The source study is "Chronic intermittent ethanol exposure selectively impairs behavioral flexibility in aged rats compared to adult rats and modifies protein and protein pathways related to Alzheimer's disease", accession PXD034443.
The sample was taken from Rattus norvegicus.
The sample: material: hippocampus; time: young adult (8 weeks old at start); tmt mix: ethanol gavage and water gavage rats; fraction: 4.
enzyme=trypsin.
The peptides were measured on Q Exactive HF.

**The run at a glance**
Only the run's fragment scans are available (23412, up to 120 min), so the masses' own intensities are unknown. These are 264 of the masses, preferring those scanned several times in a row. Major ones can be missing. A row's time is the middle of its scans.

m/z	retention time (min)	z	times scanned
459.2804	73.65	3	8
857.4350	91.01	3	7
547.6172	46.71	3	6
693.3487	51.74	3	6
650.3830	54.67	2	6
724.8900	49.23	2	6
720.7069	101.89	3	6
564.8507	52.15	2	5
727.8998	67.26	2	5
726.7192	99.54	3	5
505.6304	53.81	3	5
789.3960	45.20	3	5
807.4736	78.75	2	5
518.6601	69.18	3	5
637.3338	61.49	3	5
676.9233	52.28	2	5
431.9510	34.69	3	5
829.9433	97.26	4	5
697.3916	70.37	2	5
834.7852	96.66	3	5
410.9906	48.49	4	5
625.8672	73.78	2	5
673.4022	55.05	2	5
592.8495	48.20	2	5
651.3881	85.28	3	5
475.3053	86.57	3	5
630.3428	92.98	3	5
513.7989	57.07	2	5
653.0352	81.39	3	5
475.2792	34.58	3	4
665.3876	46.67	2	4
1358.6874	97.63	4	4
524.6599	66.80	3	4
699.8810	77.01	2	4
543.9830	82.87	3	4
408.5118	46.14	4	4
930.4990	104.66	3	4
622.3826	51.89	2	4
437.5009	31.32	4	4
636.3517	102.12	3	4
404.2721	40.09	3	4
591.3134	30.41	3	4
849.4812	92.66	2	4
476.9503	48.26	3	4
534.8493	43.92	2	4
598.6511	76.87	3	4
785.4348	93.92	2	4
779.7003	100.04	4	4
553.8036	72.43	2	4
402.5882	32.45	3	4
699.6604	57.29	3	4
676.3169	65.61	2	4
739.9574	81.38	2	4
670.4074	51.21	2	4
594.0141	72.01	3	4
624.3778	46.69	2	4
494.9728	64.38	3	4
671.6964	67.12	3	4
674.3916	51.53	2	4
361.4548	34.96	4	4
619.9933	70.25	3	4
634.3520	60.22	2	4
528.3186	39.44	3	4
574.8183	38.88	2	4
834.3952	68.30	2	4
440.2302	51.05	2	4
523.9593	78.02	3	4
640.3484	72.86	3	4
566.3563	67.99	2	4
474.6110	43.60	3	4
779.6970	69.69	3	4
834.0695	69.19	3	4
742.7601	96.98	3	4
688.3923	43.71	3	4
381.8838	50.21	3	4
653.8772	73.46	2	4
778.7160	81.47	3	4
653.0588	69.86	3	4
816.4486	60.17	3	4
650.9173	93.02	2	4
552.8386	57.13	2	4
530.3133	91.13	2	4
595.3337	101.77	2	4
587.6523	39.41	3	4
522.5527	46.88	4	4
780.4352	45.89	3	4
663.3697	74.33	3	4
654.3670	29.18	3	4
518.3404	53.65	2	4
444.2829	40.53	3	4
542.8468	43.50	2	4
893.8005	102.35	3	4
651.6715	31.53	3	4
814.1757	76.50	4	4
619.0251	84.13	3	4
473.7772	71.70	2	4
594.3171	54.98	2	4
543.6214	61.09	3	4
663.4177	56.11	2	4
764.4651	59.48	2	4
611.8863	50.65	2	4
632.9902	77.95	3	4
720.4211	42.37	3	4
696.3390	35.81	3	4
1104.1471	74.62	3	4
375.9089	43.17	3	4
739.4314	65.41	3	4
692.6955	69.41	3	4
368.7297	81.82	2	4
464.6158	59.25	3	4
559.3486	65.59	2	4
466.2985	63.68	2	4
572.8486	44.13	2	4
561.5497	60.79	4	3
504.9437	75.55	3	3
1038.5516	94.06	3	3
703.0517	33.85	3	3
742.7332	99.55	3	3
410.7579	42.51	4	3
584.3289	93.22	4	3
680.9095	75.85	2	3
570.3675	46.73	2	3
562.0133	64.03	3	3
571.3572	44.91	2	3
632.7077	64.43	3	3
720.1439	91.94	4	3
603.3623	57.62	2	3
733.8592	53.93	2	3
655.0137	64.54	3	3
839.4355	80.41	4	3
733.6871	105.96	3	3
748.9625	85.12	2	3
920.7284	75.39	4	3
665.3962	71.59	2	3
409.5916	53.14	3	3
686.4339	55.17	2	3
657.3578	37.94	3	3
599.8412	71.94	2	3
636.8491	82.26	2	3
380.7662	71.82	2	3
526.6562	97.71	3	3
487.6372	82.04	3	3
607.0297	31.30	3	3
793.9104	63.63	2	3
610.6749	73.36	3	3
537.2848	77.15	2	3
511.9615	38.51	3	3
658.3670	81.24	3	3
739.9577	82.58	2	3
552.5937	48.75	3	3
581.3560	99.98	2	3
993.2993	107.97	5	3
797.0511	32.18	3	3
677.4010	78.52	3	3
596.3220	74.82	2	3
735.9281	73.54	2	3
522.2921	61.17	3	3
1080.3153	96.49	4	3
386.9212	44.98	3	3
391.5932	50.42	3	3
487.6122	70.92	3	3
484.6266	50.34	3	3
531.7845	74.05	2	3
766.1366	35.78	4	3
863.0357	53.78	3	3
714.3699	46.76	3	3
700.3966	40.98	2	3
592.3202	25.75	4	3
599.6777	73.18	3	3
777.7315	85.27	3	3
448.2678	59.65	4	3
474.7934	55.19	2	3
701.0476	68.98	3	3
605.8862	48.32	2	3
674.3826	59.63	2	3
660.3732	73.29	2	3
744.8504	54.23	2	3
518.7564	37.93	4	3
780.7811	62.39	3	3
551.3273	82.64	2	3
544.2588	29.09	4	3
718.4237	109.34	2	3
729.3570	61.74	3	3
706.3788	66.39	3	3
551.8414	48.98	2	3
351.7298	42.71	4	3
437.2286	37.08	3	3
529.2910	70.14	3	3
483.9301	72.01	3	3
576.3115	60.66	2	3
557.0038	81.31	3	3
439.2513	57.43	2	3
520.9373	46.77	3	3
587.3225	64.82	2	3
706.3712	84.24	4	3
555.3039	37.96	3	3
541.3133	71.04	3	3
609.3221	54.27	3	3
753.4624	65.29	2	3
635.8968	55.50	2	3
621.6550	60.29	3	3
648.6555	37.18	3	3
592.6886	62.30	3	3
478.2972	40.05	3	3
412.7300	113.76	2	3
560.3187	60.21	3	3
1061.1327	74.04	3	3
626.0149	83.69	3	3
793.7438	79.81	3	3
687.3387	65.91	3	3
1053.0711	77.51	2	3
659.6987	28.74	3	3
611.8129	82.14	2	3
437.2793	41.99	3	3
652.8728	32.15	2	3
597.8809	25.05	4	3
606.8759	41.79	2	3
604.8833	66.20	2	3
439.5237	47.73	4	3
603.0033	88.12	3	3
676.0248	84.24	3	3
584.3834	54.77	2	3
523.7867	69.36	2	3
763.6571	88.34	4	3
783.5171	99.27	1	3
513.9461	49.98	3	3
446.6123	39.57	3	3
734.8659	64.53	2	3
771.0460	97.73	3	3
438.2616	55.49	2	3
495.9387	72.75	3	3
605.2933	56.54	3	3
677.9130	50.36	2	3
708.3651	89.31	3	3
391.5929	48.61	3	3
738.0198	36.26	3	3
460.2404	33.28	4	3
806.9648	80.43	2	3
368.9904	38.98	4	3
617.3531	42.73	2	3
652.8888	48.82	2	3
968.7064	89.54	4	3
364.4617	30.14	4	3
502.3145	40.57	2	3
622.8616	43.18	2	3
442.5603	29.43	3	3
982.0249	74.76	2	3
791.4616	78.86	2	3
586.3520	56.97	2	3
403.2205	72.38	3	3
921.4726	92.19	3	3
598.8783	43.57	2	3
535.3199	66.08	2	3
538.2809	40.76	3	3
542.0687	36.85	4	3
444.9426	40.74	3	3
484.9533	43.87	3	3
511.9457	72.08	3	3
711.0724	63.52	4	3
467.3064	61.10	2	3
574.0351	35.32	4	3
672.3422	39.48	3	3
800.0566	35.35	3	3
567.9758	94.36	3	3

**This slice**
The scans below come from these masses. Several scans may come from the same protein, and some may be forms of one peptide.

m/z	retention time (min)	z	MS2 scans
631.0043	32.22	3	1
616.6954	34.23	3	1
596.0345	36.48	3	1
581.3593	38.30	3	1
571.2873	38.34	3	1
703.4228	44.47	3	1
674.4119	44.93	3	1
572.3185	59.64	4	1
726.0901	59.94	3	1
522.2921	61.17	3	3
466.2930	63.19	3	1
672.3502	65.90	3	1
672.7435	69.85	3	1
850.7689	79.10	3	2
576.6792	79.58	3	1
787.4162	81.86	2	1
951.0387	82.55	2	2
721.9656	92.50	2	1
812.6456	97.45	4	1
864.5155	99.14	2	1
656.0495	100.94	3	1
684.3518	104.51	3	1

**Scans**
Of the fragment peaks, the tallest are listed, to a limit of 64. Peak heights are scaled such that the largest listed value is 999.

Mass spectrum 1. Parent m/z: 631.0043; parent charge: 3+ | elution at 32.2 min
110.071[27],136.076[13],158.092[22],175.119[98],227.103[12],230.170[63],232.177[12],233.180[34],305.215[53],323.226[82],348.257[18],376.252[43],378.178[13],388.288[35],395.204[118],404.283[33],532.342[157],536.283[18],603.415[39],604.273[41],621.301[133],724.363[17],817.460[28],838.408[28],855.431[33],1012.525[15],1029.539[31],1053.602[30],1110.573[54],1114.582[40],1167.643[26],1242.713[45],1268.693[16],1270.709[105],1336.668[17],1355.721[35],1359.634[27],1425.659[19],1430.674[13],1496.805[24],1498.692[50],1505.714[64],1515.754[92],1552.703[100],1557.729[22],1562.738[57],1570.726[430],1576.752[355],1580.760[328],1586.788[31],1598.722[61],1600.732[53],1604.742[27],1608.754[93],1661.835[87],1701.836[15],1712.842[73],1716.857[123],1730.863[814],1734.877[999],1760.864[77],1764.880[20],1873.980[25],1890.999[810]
Call: [TMTpro]-AC[Carbamidomethyl]STNK[TMTpro]PEGYR
Certainty: very strong, 99%
Protein: FAS-associated factor 2 (Faf2, Q5BK32)
Annotation: 1890.999 [parent], 621.301 [y5], 395.204 [y3], 1270.709 [b6], 175.119 [y1], 1515.754 [y10], 305.215 [tag ion], 1242.713 [a6], 376.252 [b1], 604.273 [y5-NH3], 1355.721 [y9], 1053.602 [y6], 838.408 [b5], 1167.643 [y7], 1496.805 [b8], 158.092 [y1-NH3], 348.257 [a1], 536.283 [b2], 724.363 [b4], 1268.693 [y8], 136.076 [immonium Y], 378.178 [y3-NH3]

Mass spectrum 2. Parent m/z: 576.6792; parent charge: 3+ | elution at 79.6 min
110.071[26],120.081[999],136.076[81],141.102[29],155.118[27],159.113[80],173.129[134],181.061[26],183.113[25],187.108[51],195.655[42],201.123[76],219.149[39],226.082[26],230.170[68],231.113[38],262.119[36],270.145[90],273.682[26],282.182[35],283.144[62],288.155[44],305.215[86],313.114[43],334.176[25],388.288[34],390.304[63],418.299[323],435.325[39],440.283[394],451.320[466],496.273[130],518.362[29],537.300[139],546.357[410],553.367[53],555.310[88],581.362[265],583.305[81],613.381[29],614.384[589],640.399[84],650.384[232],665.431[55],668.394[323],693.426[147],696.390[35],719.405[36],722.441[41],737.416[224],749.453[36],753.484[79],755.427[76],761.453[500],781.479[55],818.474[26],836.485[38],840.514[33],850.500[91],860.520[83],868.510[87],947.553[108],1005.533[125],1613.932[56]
Call: [TMTpro]-LYSLSVFYK[TMTpro]
Certainty: very strong, 99%
Protein: Synaptobrevin homolog YKT6 (Ykt6, Q5EGY4)
Annotation: 120.081 [immonium F], 614.384 [y2], 761.453 [y3], 451.320 [y1], 668.394 [b3], 418.299 [b1], 581.362 [b2], 650.384 [b3-H2O], 173.129 [int. SL-CO], 947.553 [y5], 850.500 [b5-H2O], 270.145 [int. SLS-H2O], 868.510 [b5], 305.215 [tag ion], 640.399 [a3], 860.520 [y4], 136.076 [immonium Y], 159.113 [int. SV-CO], 753.484 [a4], 201.123 [int. SL], 390.304 [a1], 781.479 [b4], 553.367 [a2], 187.108 [int. SV], 288.155 [int. SLS], 840.514 [a5], 183.113 [int. SL-H2O], 334.176 [int. SVF]

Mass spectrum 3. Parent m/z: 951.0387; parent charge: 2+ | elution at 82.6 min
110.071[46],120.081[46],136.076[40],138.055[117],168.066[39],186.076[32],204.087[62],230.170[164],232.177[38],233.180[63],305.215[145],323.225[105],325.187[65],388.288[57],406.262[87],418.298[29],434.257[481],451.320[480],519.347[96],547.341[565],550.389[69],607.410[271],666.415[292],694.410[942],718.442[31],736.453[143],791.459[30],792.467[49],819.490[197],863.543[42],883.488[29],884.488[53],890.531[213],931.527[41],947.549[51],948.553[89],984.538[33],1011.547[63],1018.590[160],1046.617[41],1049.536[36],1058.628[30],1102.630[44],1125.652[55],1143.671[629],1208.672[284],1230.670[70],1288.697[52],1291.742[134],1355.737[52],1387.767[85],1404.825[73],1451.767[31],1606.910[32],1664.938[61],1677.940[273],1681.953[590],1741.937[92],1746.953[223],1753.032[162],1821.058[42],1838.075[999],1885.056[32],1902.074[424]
Call: [TMTpro]-ELFPVQM[Oxidation]EGVK[TMTpro]
Certainty: very strong, 99%
Protein: Translocase of outer mitochondrial membrane 40 (Tomm40, A0ABK0LG66)
Annotation: 694.410 [b3], 1143.671 [y8-CH4SO], 547.341 [b2], 434.257 [b1], 451.320 [y1], 666.415 [a3], 607.410 [y3], 890.531 [b5], 819.490 [y5-CH4SO], 1018.590 [b6], 305.215 [tag ion], 736.453 [y4], 519.347 [a2], 406.262 [a1], 1230.670 [b8-CH4SO], 550.389 [y2], 325.187 [int. PVQ], 1011.547 [y6], 947.549 [y6-CH4SO], 120.081 [immonium F], 1046.617 [y7-CH4SO], 718.442 [y4-H2O], 791.459 [b4], 883.488 [y5]

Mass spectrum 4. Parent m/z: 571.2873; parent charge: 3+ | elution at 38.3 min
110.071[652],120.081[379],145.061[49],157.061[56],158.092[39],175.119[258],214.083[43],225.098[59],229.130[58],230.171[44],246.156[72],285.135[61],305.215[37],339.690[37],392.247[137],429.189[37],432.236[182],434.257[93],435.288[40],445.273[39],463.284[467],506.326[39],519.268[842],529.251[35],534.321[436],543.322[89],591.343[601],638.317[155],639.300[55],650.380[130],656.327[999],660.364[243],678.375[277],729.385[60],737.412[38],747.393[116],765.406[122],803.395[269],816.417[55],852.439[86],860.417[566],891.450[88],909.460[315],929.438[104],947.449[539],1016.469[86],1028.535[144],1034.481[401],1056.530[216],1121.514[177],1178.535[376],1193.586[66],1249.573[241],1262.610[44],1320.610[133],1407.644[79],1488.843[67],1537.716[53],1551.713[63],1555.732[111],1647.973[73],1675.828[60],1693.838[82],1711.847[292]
Call: [TMTpro]-SAAGSSSGFHSWAR
Certainty: very strong, 99%
Protein: Neurofilament heavy polypeptide (Nefh, P16884)
Annotation: 656.327 [y5], 519.268 [y4], 110.071 [immonium H], 591.343 [b4], 860.417 [y7], 947.449 [y8], 463.284 [b2], 534.321 [b3], 1034.481 [y9], 120.081 [immonium F], 1178.535 [y11], 909.460 [b8], 1711.847 [parent], 678.375 [b5], 803.395 [y6], 175.119 [y1], 660.364 [b5-H2O], 1249.573 [y12], 1056.530 [b9], 432.236 [y3], 1121.514 [y10], 638.317 [y5-H2O], 1028.535 [a9], 392.247 [b1], 1320.610 [y13], 650.380 [a5], 765.406 [b6], 747.393 [b6-H2O], 929.438 [y8-H2O], 891.450 [b8-H2O], 1016.469 [y9-H2O], 852.439 [b7], 246.156 [y2], 1193.586 [b10], 285.135 [int. FH], 225.098 [int. HS], 229.130 [y2-NH3], 639.300 [y5-NH3], 145.061 [int. GS], 1262.610 [b11-H2O], 435.288 [a2], 445.273 [b2-H2O], 158.092 [y1-NH3], 506.326 [a3], 737.412 [a6], 305.215 [tag ion], 429.189 [int. SGFH]

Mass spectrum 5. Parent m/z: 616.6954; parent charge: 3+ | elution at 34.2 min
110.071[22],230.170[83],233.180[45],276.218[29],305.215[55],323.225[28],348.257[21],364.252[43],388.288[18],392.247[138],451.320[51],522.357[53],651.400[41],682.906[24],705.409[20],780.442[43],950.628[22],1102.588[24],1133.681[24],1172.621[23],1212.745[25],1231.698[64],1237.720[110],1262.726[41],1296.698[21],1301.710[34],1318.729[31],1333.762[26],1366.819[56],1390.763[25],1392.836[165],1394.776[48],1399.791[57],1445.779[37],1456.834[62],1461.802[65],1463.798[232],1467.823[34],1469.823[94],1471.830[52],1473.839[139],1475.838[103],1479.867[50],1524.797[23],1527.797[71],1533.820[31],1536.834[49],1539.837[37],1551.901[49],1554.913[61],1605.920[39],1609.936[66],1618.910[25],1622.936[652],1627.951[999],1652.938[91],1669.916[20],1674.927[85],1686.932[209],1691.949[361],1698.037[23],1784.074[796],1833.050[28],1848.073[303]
Call: [TMTpro]-SPM[Oxidation]K[TMTpro]EEAK[TMTpro]
Certainty: strong, 90%
Protein: Neurofilament heavy polypeptide (Nefh, P16884)
Annotation: 1848.073 [parent], 1392.836 [y7-CH4SO], 392.247 [b1], 1456.834 [y7], 305.215 [tag ion], 522.357 [y2], 451.320 [y1], 364.252 [a1], 780.442 [y4], 651.400 [y3], 1262.726 [b6-CH4SO], 1333.762 [b7-CH4SO], 1212.745 [y5], 1133.681 [b5-CH4SO]

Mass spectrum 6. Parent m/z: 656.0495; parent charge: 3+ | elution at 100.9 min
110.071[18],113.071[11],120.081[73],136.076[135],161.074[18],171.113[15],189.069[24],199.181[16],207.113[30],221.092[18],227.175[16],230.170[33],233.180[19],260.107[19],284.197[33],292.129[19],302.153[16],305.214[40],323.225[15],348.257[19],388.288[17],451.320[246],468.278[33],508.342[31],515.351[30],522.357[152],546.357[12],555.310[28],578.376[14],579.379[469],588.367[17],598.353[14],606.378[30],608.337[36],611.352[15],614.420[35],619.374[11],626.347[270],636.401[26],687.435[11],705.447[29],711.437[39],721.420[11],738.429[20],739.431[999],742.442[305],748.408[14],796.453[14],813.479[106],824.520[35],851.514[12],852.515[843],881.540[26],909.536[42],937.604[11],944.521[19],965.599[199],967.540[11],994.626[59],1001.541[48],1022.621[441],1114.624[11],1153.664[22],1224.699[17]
Call: [TMTpro]-YSALILGMAYGAK[TMTpro]
Certainty: very strong, 99%
Protein: ATP synthase F(0) complex subunit e, mitochondrial (Atp5me, P29419)
Annotation: 739.431 [b4], 852.515 [b5], 579.379 [y3], 1022.621 [b7], 742.442 [y4], 626.347 [b3], 451.320 [y1], 965.599 [b6], 522.357 [y2], 136.076 [immonium Y], 813.479 [y5], 994.626 [a7], 1001.541 [y7], 305.214 [tag ion], 711.437 [a4], 608.337 [b3-H2O], 824.520 [a5], 468.278 [b1], 284.197 [int. ILG], 555.310 [b2], 189.069 [int. GM], 1153.664 [b8], 260.107 [int. GMA], 944.521 [y6], 292.129 [int. AYG], 221.092 [int. YG], 161.074 [int. GM-CO], 1224.699 [b9], 302.153 [int. LGM], 227.175 [int. LI], 199.181 [int. LI-CO], 171.113 [int. LG], 796.453 [y5-NH3], 598.353 [a3], 1114.624 [y8], 937.604 [a6], 721.420 [b4-H2O]

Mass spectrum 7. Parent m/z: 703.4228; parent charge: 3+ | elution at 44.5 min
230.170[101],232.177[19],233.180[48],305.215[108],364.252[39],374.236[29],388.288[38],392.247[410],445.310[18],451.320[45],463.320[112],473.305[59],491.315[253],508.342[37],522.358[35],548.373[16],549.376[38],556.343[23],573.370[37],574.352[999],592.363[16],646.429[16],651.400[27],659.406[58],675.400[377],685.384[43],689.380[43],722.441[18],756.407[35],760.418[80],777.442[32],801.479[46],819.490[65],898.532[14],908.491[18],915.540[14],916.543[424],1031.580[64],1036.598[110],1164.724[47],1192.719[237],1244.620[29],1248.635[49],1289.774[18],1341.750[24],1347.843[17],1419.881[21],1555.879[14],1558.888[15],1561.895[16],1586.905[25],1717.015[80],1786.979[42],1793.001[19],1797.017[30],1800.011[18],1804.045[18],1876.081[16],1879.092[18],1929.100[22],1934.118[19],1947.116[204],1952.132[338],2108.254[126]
Call: [TMTpro]-SPAEAK[TMTpro]PPAEAK[TMTpro]
Certainty: very strong, 99%
Protein: Neurofilament heavy polypeptide (Nefh, P16884)
Annotation: 916.543 [y6], 392.247 [b1], 1192.719 [b6], 2108.254 [parent], 305.215 [tag ion], 1717.015 [y11], 760.418 [b5], 819.490 [y5], 1164.724 [a6], 801.479 [y5-H2O], 451.320 [y1], 689.380 [b4], 364.252 [a1], 522.358 [y2], 651.400 [y3], 1586.905 [b10], 1419.881 [y8], 722.441 [y4], 1289.774 [b7], 898.532 [y6-H2O]

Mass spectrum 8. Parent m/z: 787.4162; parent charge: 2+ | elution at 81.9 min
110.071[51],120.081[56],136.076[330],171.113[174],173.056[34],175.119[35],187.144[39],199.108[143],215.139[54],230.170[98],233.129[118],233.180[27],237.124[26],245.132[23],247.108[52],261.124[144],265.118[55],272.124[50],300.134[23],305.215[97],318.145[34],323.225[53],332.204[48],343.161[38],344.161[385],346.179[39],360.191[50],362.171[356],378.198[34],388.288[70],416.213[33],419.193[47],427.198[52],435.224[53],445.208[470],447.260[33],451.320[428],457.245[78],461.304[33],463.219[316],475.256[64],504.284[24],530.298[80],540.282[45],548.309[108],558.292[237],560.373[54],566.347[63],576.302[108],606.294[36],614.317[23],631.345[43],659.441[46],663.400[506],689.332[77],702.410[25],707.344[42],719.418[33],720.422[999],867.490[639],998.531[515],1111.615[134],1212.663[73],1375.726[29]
Call: TPYTIMFGPDK[TMTpro]
Certainty: very strong, 99%
Protein: Calnexin (Canx, P35565)
Annotation: 720.422 [y4], 867.490 [y5], 998.531 [y6], 663.400 [y3], 445.208 [b4-H2O], 451.320 [y1], 344.161 [b3-H2O], 362.171 [b3], 136.076 [immonium Y], 463.219 [b4], 558.292 [b5-H2O], 171.113 [a2], 261.124 [int. PY], 199.108 [b2], 1111.615 [y7], 233.129 [int. PY-CO], 576.302 [b5], 548.309 [a5], 305.215 [tag ion], 689.332 [b6-H2O], 1212.663 [y8], 475.256 [int. PYTI], 566.347 [y2], 120.081 [immonium F], 265.118 [int. YT], 215.139 [int. TI], 435.224 [a4], 247.108 [int. YT-H2O], 707.344 [b6], 346.179 [int. TIM], 187.144 [int. TI-CO], 606.294 [int. PYTIM], 1375.726 [y9], 237.124 [int. YT-CO], 702.410 [y4-H2O], 245.132 [int. IM]

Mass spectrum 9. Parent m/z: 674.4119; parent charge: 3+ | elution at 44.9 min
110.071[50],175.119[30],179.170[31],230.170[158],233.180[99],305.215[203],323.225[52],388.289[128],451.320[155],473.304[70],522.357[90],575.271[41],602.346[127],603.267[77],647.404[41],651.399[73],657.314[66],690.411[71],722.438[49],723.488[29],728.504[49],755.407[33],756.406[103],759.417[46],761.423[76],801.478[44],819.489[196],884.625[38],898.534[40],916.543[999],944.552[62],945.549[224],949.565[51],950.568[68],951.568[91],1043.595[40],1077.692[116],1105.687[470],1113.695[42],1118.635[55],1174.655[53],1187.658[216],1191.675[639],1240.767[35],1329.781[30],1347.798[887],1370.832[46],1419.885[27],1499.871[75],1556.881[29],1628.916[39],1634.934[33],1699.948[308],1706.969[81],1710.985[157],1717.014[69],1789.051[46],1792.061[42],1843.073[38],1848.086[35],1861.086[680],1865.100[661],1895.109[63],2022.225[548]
Compared with scan 7, this peptide measures about 87.03 Da lighter. Recurring here: that scan's y1, y2, y3, y4, y5, y6 and y8. Moved by the same mass: that scan's b4 to 602.346 (b3 here), b6 to 1105.687 (b5 here), b10 to 1499.871 (b9 here).
Call: [TMTpro]-PAEAK[TMTpro]PPAEAK[TMTpro]
Certainty: very strong, 99%
Protein: Neurofilament heavy polypeptide (Nefh, P16884)
Annotation: 916.543 [y6], 1105.687 [b5], 305.215 [tag ion], 819.489 [y5], 451.320 [y1], 602.346 [b3], 1077.692 [a5], 522.357 [y2], 1499.871 [b9], 651.399 [y3], 473.304 [b2], 722.438 [y4], 1370.832 [b8], 801.478 [y5-H2O], 898.534 [y6-H2O], 1419.885 [y8]

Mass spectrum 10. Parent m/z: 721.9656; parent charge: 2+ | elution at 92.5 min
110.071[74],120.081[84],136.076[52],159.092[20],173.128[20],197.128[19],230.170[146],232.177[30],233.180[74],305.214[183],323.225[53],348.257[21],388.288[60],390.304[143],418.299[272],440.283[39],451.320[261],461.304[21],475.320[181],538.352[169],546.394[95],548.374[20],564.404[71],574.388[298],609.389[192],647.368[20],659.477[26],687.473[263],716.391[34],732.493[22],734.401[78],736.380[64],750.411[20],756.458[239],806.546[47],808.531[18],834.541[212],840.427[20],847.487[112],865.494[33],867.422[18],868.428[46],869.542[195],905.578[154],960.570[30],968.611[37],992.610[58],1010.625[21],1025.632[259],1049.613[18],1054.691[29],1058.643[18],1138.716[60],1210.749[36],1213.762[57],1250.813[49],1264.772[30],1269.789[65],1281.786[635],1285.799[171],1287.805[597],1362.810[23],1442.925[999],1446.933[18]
Call: [TMTpro]-IGVLFASK[TMTpro]
Certainty: very strong, 99%
Protein: Vesicular acetylcholine transporter (Slc18a3, Q62666)
Annotation: 1442.925 [parent], 574.388 [b3], 418.299 [b1], 687.473 [b4], 451.320 [y1], 1025.632 [y7], 756.458 [y4], 834.541 [b5], 869.542 [y5], 609.389 [y3], 305.214 [tag ion], 475.320 [b2], 538.352 [y2], 905.578 [b6], 390.304 [a1], 546.394 [a3], 120.081 [immonium F], 992.610 [b7], 806.546 [a5], 968.611 [y6], 659.477 [a4]

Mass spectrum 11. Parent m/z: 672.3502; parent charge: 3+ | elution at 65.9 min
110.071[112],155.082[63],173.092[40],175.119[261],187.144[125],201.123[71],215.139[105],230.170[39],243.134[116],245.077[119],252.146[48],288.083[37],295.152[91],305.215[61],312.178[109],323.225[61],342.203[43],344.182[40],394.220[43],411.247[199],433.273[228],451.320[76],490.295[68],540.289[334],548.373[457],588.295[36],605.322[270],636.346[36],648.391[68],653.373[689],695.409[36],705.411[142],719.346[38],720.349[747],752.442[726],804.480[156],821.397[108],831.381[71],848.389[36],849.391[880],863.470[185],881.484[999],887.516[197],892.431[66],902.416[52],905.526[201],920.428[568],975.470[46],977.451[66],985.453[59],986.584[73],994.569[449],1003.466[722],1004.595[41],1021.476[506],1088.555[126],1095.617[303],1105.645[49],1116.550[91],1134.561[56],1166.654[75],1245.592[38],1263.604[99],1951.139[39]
Call: [TMTpro]-QGDDEATLEVIEVHR
Certainty: very strong, 99%
Protein: 5-hydroxytryptamine receptor 1A (Htr1a, P19327)
Annotation: 881.484 [y7], 849.391 [b5], 720.349 [b4], 752.442 [y6], 1003.466 [b7-H2O], 653.373 [y5], 920.428 [b6], 1021.476 [b7], 994.569 [y8], 540.289 [y4], 1095.617 [y9], 605.322 [b3], 175.119 [y1], 433.273 [b1], 411.247 [y3], 863.470 [y7-H2O], 187.144 [int. TL-CO], 245.077 [int. DE], 243.134 [int. LE], 110.071 [immonium H], 312.178 [y2], 821.397 [a5], 215.139 [int. TL], 1263.604 [b9], 295.152 [y2-NH3], 1116.550 [b8-H2O], 1166.654 [y10], 831.381 [b5-H2O], 490.295 [b2], 892.431 [a6], 155.082 [int. AT-H2O], 305.215 [tag ion], 1134.561 [b8], 902.416 [b6-H2O], 394.220 [y3-NH3], 342.203 [int. LEV], 344.182 [int. TLE], 173.092 [int. AT], 1245.592 [b9-H2O], 288.083 [int. GDD], 588.295 [b3-NH3], 636.346 [y5-NH3]

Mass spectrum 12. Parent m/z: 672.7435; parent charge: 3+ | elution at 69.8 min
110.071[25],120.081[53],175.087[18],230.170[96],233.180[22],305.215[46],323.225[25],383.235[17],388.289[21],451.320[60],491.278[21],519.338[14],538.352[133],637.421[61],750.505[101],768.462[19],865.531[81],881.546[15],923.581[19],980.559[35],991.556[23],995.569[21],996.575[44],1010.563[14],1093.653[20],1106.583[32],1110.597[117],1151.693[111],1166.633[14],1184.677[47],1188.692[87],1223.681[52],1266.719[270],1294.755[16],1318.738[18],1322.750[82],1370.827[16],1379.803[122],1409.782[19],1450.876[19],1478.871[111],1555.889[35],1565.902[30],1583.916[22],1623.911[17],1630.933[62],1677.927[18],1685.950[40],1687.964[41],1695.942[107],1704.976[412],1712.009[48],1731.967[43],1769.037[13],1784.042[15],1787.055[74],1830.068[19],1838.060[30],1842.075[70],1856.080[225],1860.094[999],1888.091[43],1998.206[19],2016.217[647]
Call: [TMTpro]-GEK[TMTpro]LDDLVSK[TMTpro]
Certainty: very strong, 99%
Protein: Synaptobrevin homolog YKT6 (Ykt6, Q5EGY4)
Annotation: 2016.217 [parent], 1266.719 [b6], 538.352 [y2], 1379.803 [b7], 1151.693 [b5], 1478.871 [b8], 750.505 [y4], 865.531 [y5], 637.421 [y3], 451.320 [y1], 305.215 [tag ion], 980.559 [y6], 1565.902 [b9], 491.278 [b2], 923.581 [b3], 1450.876 [a8]

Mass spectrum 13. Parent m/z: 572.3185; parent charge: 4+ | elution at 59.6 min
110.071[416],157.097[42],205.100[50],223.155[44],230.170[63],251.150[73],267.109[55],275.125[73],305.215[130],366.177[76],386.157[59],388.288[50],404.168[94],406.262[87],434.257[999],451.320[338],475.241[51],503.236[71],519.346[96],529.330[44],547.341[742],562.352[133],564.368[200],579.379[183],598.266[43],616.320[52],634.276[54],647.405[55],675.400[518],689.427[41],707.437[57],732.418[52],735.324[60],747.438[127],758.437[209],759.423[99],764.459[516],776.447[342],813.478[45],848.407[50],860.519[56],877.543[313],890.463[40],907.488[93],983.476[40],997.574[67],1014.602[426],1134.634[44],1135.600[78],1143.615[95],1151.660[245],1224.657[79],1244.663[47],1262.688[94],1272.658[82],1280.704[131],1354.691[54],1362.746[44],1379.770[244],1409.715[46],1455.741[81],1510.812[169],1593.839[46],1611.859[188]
Call: [TMTpro]-ELQTMVEHHLGQQK[TMTpro]
Certainty: very strong, 99%
Protein: Protein phosphatase 1 regulatory subunit 1A (Ppp1r1a, P19103)
Annotation: 434.257 [b1], 547.341 [b2], 675.400 [b3], 764.459 [y4], 1014.602 [y6], 110.071 [immonium H], 776.447 [b4], 451.320 [y1], 877.543 [y5], 1151.660 [y7], 1379.770 [y9], 758.437 [b4-H2O], 1611.859 [y11], 579.379 [y2], 1510.812 [y10], 562.352 [y2-NH3], 1280.704 [y8], 305.215 [tag ion], 747.438 [y4-NH3], 759.423 [b4-NH3], 519.346 [a2], 404.168 [int. EHH], 1262.688 [y8-H2O], 907.488 [b5], 406.262 [a1], 1272.658 [b8], 1135.600 [b7], 366.177 [int. VEH], 275.125 [int. HH], 251.150 [int. HL], 503.236 [int. VEHH], 997.574 [y6-NH3], 386.157 [int. EHH-H2O], 707.437 [y3], 860.519 [y5-NH3], 267.109 [int. EH], 647.405 [a3], 1244.663 [a8], 1409.715 [b9], 1593.839 [y11-H2O], 1362.746 [y9-NH3], 223.155 [int. HL-CO], 529.330 [b2-H2O], 1134.634 [y7-NH3], 689.427 [y3-H2O], 890.463 [b5-NH3]

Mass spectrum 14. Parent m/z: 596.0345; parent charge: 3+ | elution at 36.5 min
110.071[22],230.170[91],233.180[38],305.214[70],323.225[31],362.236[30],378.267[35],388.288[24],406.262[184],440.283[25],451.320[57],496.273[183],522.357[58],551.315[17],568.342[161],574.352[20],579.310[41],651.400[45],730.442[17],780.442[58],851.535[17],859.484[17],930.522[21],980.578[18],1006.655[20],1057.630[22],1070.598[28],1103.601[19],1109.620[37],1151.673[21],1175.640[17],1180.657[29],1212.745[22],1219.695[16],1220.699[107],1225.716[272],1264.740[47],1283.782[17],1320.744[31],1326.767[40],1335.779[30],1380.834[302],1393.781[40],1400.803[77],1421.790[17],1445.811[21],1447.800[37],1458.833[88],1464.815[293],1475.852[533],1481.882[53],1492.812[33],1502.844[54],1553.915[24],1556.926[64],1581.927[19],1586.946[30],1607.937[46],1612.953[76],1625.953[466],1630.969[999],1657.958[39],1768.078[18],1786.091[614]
Call: [TMTpro]-TPAK[TMTpro]EEAK[TMTpro]
Certainty: very strong, 99%
Protein: Neurofilament heavy polypeptide (Nefh, P16884)
Annotation: 1786.091 [parent], 1380.834 [y7], 406.262 [b1], 305.214 [tag ion], 522.357 [y2], 780.442 [y4], 451.320 [y1], 1264.740 [b6], 651.400 [y3], 378.267 [a1], 1335.779 [b7], 1212.745 [y5], 574.352 [b3], 1006.655 [b4], 1283.782 [y6]

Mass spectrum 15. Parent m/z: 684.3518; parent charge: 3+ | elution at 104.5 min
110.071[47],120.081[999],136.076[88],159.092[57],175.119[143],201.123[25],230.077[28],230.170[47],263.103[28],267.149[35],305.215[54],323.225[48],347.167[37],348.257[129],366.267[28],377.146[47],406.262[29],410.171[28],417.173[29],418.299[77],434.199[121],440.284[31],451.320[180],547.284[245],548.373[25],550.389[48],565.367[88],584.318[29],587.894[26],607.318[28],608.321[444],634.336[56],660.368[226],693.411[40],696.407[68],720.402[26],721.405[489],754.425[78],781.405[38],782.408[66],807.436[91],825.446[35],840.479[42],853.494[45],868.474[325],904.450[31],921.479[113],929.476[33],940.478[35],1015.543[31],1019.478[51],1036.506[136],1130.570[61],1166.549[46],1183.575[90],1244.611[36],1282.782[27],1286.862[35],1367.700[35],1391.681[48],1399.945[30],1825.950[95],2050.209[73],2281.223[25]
Call: [TMTpro]-TSDIFFDNFIISGDR
Certainty: very strong, 99%
Protein: Calnexin (Canx, P35565)
Annotation: 120.081 [immonium F], 721.405 [b4], 608.321 [b3], 868.474 [b5], 547.284 [y5], 660.368 [y6], 175.119 [y1], 1036.506 [y9], 434.199 [y4], 921.479 [y8], 807.436 [y7], 1183.575 [y10], 1130.570 [b7], 305.215 [tag ion], 1019.478 [y9-NH3], 1391.681 [b9], 377.146 [int. FDN], 1166.549 [y10-NH3], 840.479 [a5], 693.411 [a4], 347.167 [y3], 1244.611 [b8], 904.450 [y8-NH3], 1015.543 [b6], 417.173 [y4-NH3], 406.262 [b1], 263.103 [int. FD], 230.077 [int. DN], 410.171 [int. FFD], 201.123 [int. IS]

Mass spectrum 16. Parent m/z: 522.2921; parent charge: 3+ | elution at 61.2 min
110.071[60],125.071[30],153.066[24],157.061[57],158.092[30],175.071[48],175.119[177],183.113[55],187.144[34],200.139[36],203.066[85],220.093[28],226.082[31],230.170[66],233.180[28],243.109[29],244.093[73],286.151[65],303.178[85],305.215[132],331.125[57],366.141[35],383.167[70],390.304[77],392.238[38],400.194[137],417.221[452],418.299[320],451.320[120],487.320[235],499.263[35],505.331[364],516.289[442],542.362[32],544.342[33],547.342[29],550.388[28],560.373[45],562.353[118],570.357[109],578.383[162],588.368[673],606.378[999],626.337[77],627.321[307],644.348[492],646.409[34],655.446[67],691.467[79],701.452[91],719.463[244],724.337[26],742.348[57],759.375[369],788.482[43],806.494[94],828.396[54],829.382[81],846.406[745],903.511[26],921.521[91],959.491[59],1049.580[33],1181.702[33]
Call: [TMTpro]-LSTLSDQVNQR
Certainty: very strong, 99%
Protein: Unconventional myosin-XVIIIa (Myo18a, D3ZFD0)
Annotation: 606.378 [b3], 846.406 [y7], 588.368 [b3-H2O], 644.348 [y5], 417.221 [y3], 516.289 [y4], 759.375 [y6], 505.331 [b2], 418.299 [b1], 627.321 [y5-NH3], 719.463 [b4], 487.320 [b2-H2O], 175.119 [y1], 578.383 [a3], 400.194 [y3-NH3], 305.215 [tag ion], 806.494 [b5], 921.521 [b6], 701.452 [b4-H2O], 203.066 [int. SD], 303.178 [y2], 829.382 [y7-NH3], 691.467 [a4], 390.304 [a1], 244.093 [int. DQ], 286.151 [y2-NH3], 959.491 [y8], 742.348 [y6-NH3], 331.125 [int. SDQ], 828.396 [y7-H2O], 175.071 [int. SD-CO], 788.482 [b5-H2O], 499.263 [y4-NH3], 1049.580 [b7], 158.092 [y1-NH3], 243.109 [int. NQ], 903.511 [b6-H2O]

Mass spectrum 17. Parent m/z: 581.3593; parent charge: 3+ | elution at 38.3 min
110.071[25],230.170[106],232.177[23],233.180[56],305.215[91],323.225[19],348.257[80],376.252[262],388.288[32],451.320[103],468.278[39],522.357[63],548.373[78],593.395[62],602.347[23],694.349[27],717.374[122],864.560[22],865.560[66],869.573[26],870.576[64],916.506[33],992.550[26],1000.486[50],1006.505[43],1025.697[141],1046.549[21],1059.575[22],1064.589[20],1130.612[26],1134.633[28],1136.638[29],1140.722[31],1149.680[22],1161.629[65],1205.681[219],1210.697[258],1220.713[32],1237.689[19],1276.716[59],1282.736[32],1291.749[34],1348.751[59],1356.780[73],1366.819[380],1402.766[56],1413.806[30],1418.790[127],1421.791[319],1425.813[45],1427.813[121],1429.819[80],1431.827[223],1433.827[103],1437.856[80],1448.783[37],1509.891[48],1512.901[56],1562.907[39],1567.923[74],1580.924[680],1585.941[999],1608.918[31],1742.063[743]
Call: [TMTpro]-APEDK[TMTpro]AAK[TMTpro]
Certainty: very strong, 99%
Protein: Neurofilament heavy polypeptide (Nefh, P16884)
Annotation: 1742.063 [parent], 1366.819 [y7], 376.252 [b1], 1025.697 [y4], 717.374 [b4], 451.320 [y1], 305.215 [tag ion], 348.257 [a1], 522.357 [y2], 593.395 [y3], 1291.749 [b7], 1220.713 [b6], 1140.722 [y5], 602.347 [b3], 1149.680 [b5]

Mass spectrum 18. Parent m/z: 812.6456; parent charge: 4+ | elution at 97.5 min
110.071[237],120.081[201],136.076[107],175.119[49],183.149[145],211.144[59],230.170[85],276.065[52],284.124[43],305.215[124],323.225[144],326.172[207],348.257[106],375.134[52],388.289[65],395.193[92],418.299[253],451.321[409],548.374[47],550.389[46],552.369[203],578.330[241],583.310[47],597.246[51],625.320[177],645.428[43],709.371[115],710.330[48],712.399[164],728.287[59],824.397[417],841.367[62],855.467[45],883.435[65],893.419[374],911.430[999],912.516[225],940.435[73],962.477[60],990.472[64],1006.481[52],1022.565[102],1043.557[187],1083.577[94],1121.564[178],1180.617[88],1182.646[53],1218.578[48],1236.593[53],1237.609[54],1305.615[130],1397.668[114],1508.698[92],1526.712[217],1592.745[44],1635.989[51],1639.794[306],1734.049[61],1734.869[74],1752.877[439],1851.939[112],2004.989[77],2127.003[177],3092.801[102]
Call: [TMTpro]-IC[Carbamidomethyl]MDSPIDC[Carbamidomethyl]VLLEC[Carbamidomethyl]GHMVTC[Carbamidomethyl]TK[TMTpro]
Certainty: very strong, 99%
Protein: E3 ubiquitin-protein ligase rififylin (Rffl, Q8CIN9)
Annotation: 911.430 [b5], 1752.877 [y12], 824.397 [b4], 451.321 [y1], 893.419 [b5-H2O], 1639.794 [y11], 418.299 [b1], 578.330 [b2], 110.071 [immonium H], 912.516 [y5], 1526.712 [y10], 326.172 [int. PID], 552.369 [y2], 1043.557 [y6], 1121.564 [b7], 2127.003 [y15], 712.399 [y3], 183.149 [int. PI-CO], 305.215 [tag ion], 709.371 [b3], 1397.668 [y9], 1851.939 [y13], 1508.698 [y10-H2O], 1180.617 [y7], 1734.869 [y12-H2O], 883.435 [a5], 990.472 [b6-H2O], 211.144 [int. PI], 1236.593 [b8], 276.065 [int. DC[Carbamidomethyl]], 375.134 [int. DC[Carbamidomethyl]V], 1218.578 [b8-H2O]

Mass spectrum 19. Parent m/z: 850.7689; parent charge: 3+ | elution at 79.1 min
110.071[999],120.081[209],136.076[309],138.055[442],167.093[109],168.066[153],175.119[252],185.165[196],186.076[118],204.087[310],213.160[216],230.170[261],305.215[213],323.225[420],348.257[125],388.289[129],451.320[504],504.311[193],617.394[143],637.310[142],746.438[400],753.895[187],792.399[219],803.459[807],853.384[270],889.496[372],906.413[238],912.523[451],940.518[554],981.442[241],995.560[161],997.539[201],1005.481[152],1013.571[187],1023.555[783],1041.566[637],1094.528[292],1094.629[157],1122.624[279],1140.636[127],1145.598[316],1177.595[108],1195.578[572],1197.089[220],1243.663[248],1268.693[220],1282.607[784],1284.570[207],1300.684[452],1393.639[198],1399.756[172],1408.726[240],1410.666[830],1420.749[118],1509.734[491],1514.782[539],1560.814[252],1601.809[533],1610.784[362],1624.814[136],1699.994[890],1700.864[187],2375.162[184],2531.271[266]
Call: [TMTpro]-AQLEGHTVQSTLQSEEWFR
Certainty: very strong, 99%
Protein: Neurofilament heavy polypeptide (Nefh, P16884)
Annotation: 110.071 [immonium H], 1410.666 [y11], 803.459 [b5], 1282.607 [y10], 1023.555 [b7-H2O], 1041.566 [b7], 1195.578 [y9], 940.518 [b6], 1509.734 [y12], 912.523 [a6], 746.438 [b4], 1610.784 [y13], 1094.528 [y8], 1122.624 [b8-H2O], 853.384 [y6], 175.119 [y1], 981.442 [y7], 1268.693 [b9], 305.215 [tag ion], 120.081 [immonium F], 1393.639 [y11-NH3], 504.311 [b2], 1013.571 [a7], 617.394 [b3], 637.310 [y4], 1140.636 [b8], 348.257 [a1]

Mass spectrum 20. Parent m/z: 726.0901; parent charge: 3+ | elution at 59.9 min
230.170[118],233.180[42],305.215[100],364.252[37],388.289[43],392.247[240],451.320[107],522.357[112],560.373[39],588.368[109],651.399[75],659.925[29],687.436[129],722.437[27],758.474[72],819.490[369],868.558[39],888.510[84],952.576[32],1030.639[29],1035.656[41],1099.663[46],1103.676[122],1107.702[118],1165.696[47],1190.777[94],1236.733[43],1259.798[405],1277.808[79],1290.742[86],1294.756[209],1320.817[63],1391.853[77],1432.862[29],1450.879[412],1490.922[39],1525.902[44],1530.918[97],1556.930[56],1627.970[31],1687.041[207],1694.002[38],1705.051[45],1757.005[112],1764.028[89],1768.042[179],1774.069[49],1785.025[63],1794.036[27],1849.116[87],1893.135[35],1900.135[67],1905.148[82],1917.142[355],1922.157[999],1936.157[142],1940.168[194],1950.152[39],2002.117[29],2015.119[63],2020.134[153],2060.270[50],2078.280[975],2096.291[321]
Call: [TMTpro]-SPVVAK[TMTpro]S[Phospho]PAEAK[TMTpro]
Certainty: very strong, 99%
Protein: Neurofilament heavy polypeptide (Nefh, P16884)
Annotation: 1259.798 [b7-H3PO4], 819.490 [y5], 392.247 [b1], 1687.041 [y11-H3PO4], 687.436 [b4], 522.357 [y2], 588.368 [b3], 451.320 [y1], 305.215 [tag ion], 1190.777 [b6], 888.510 [y6-H3PO4], 1391.853 [y8-H3PO4], 651.399 [y3], 758.474 [b5], 1320.817 [y7-H3PO4], 1785.025 [y11], 1556.930 [b10-H3PO4], 1490.922 [y9-H3PO4], 560.373 [a3], 364.252 [a1], 1627.970 [b11-H3PO4], 722.437 [y4]

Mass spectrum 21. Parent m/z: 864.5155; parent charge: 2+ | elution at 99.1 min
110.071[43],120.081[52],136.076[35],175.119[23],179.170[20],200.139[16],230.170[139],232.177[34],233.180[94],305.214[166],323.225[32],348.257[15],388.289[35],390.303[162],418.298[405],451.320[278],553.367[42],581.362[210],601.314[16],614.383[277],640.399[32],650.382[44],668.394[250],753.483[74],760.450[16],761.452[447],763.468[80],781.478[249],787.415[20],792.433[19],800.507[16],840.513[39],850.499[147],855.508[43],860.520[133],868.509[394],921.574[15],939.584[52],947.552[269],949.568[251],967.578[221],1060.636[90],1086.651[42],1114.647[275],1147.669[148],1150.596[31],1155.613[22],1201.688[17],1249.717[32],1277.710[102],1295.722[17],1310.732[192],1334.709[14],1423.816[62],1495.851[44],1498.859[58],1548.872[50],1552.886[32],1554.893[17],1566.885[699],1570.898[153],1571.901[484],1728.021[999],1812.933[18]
Same neutral mass as scan 2, at another charge, but 20 min later. The peaks in common include scan 2's b3, b4, b5, y1, y2, y3, y4 and y5.
Call: [TMTpro]-LYSLSVFYK[TMTpro]
Certainty: very strong, 99%
Protein: Synaptobrevin homolog YKT6 (Ykt6, Q5EGY4)
Annotation: 1728.021 [parent], 761.452 [y3], 418.298 [b1], 868.509 [b5], 451.320 [y1], 614.383 [y2], 1114.647 [b7], 947.552 [y5], 949.568 [b6-H2O], 668.394 [b3], 781.478 [b4], 967.578 [b6], 581.362 [b2], 1310.732 [y8], 305.214 [tag ion], 390.303 [a1], 1147.669 [y7], 850.499 [b5-H2O], 860.520 [y4], 1277.710 [b8], 1060.636 [y6], 763.468 [b4-H2O], 753.483 [a4], 120.081 [immonium F], 939.584 [a6], 650.382 [b3-H2O], 855.508 [parent-H2O^2], 1086.651 [a7], 553.367 [a2], 840.513 [a5], 136.076 [immonium Y], 640.399 [a3], 1249.717 [a8]

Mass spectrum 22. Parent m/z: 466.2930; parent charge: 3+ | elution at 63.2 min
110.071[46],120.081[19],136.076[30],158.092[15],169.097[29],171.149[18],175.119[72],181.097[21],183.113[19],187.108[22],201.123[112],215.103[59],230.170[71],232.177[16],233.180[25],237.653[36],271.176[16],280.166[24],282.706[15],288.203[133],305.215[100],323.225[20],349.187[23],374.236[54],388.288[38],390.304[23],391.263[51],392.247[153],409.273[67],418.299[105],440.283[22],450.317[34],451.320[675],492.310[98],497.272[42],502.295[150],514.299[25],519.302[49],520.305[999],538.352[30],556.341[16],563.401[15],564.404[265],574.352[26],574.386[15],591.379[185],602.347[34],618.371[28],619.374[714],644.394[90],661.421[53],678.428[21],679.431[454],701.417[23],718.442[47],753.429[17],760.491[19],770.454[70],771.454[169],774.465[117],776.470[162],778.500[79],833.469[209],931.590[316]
Call: [TMTpro]-SQVVDLK[TMTpro]
Certainty: very strong, 99%
Protein: F-box protein 44 (Fbxo44, D4A6R1)
Annotation: 520.305 [b2], 619.374 [b3], 451.320 [y1], 679.431 [y3], 564.404 [y2], 833.469 [b5], 591.379 [a3], 392.247 [b1], 502.295 [b2-H2O], 305.215 [tag ion], 492.310 [a2], 778.500 [y4], 215.103 [int. VD], 661.421 [y3-H2O], 718.442 [b4], 602.347 [b3-NH3], 701.417 [b4-NH3], 187.108 [int. VD-CO], 760.491 [y4-H2O], 282.706 [y2^2]

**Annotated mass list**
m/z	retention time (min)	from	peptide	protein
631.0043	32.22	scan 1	[TMTpro]-AC[Carbamidomethyl]STNK[TMTpro]PEGYR	Faf2
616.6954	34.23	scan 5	[TMTpro]-SPM[Oxidation]K[TMTpro]EEAK[TMTpro]	Nefh
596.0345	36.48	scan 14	[TMTpro]-TPAK[TMTpro]EEAK[TMTpro]	Nefh
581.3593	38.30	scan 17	[TMTpro]-APEDK[TMTpro]AAK[TMTpro]	Nefh
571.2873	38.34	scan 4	[TMTpro]-SAAGSSSGFHSWAR	Nefh
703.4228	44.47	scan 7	[TMTpro]-SPAEAK[TMTpro]PPAEAK[TMTpro]	Nefh
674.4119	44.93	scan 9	[TMTpro]-PAEAK[TMTpro]PPAEAK[TMTpro]	Nefh
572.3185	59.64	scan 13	[TMTpro]-ELQTMVEHHLGQQK[TMTpro]	Ppp1r1a
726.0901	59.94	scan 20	[TMTpro]-SPVVAK[TMTpro]S[Phospho]PAEAK[TMTpro]	Nefh
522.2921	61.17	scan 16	[TMTpro]-LSTLSDQVNQR	Myo18a
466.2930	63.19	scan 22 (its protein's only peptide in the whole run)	[TMTpro]-SQVVDLK[TMTpro]	Fbxo44 (rests on one peptide)
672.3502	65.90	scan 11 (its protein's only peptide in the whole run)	[TMTpro]-QGDDEATLEVIEVHR	Htr1a (rests on one peptide)
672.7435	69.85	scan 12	[TMTpro]-GEK[TMTpro]LDDLVSK[TMTpro]	Ykt6
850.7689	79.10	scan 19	[TMTpro]-AQLEGHTVQSTLQSEEWFR	Nefh
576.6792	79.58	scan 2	[TMTpro]-LYSLSVFYK[TMTpro]	Ykt6
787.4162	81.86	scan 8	TPYTIMFGPDK[TMTpro]	Canx
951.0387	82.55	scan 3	[TMTpro]-ELFPVQM[Oxidation]EGVK[TMTpro]	Tomm40
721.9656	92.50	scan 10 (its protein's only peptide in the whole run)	[TMTpro]-IGVLFASK[TMTpro]	Slc18a3 (rests on one peptide)
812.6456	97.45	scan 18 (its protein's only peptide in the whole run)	[TMTpro]-IC[Carbamidomethyl]MDSPIDC[Carbamidomethyl]VLLEC[Carbamidomethyl]GHMVTC[Carbamidomethyl]TK[TMTpro]	Rffl (rests on one peptide)
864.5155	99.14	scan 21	[TMTpro]-LYSLSVFYK[TMTpro]	Ykt6
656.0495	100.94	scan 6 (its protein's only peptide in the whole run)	[TMTpro]-YSALILGMAYGAK[TMTpro]	Atp5me (rests on one peptide)
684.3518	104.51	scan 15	[TMTpro]-TSDIFFDNFIISGDR	Canx

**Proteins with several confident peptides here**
- Scans 2, 12 and 21: 2 peptides of Synaptobrevin homolog YKT6 (Ykt6, Q5EGY4). These scans cover residues 3-11 and 164-173 of its 198 residues.
- Scans 4, 5, 7, 9, 14, 17, 19 and 20: 8 peptides of Neurofilament heavy polypeptide (Nefh, P16884). These scans cover residues 39-52, 272-290, 708-731, 808-815, 832-839 and 1062-1069 of its 1072 residues.
- Scans 8 and 15: 2 peptides of Calnexin (Canx, P35565). These scans cover residues 184-194 and 431-445 of its 591 residues.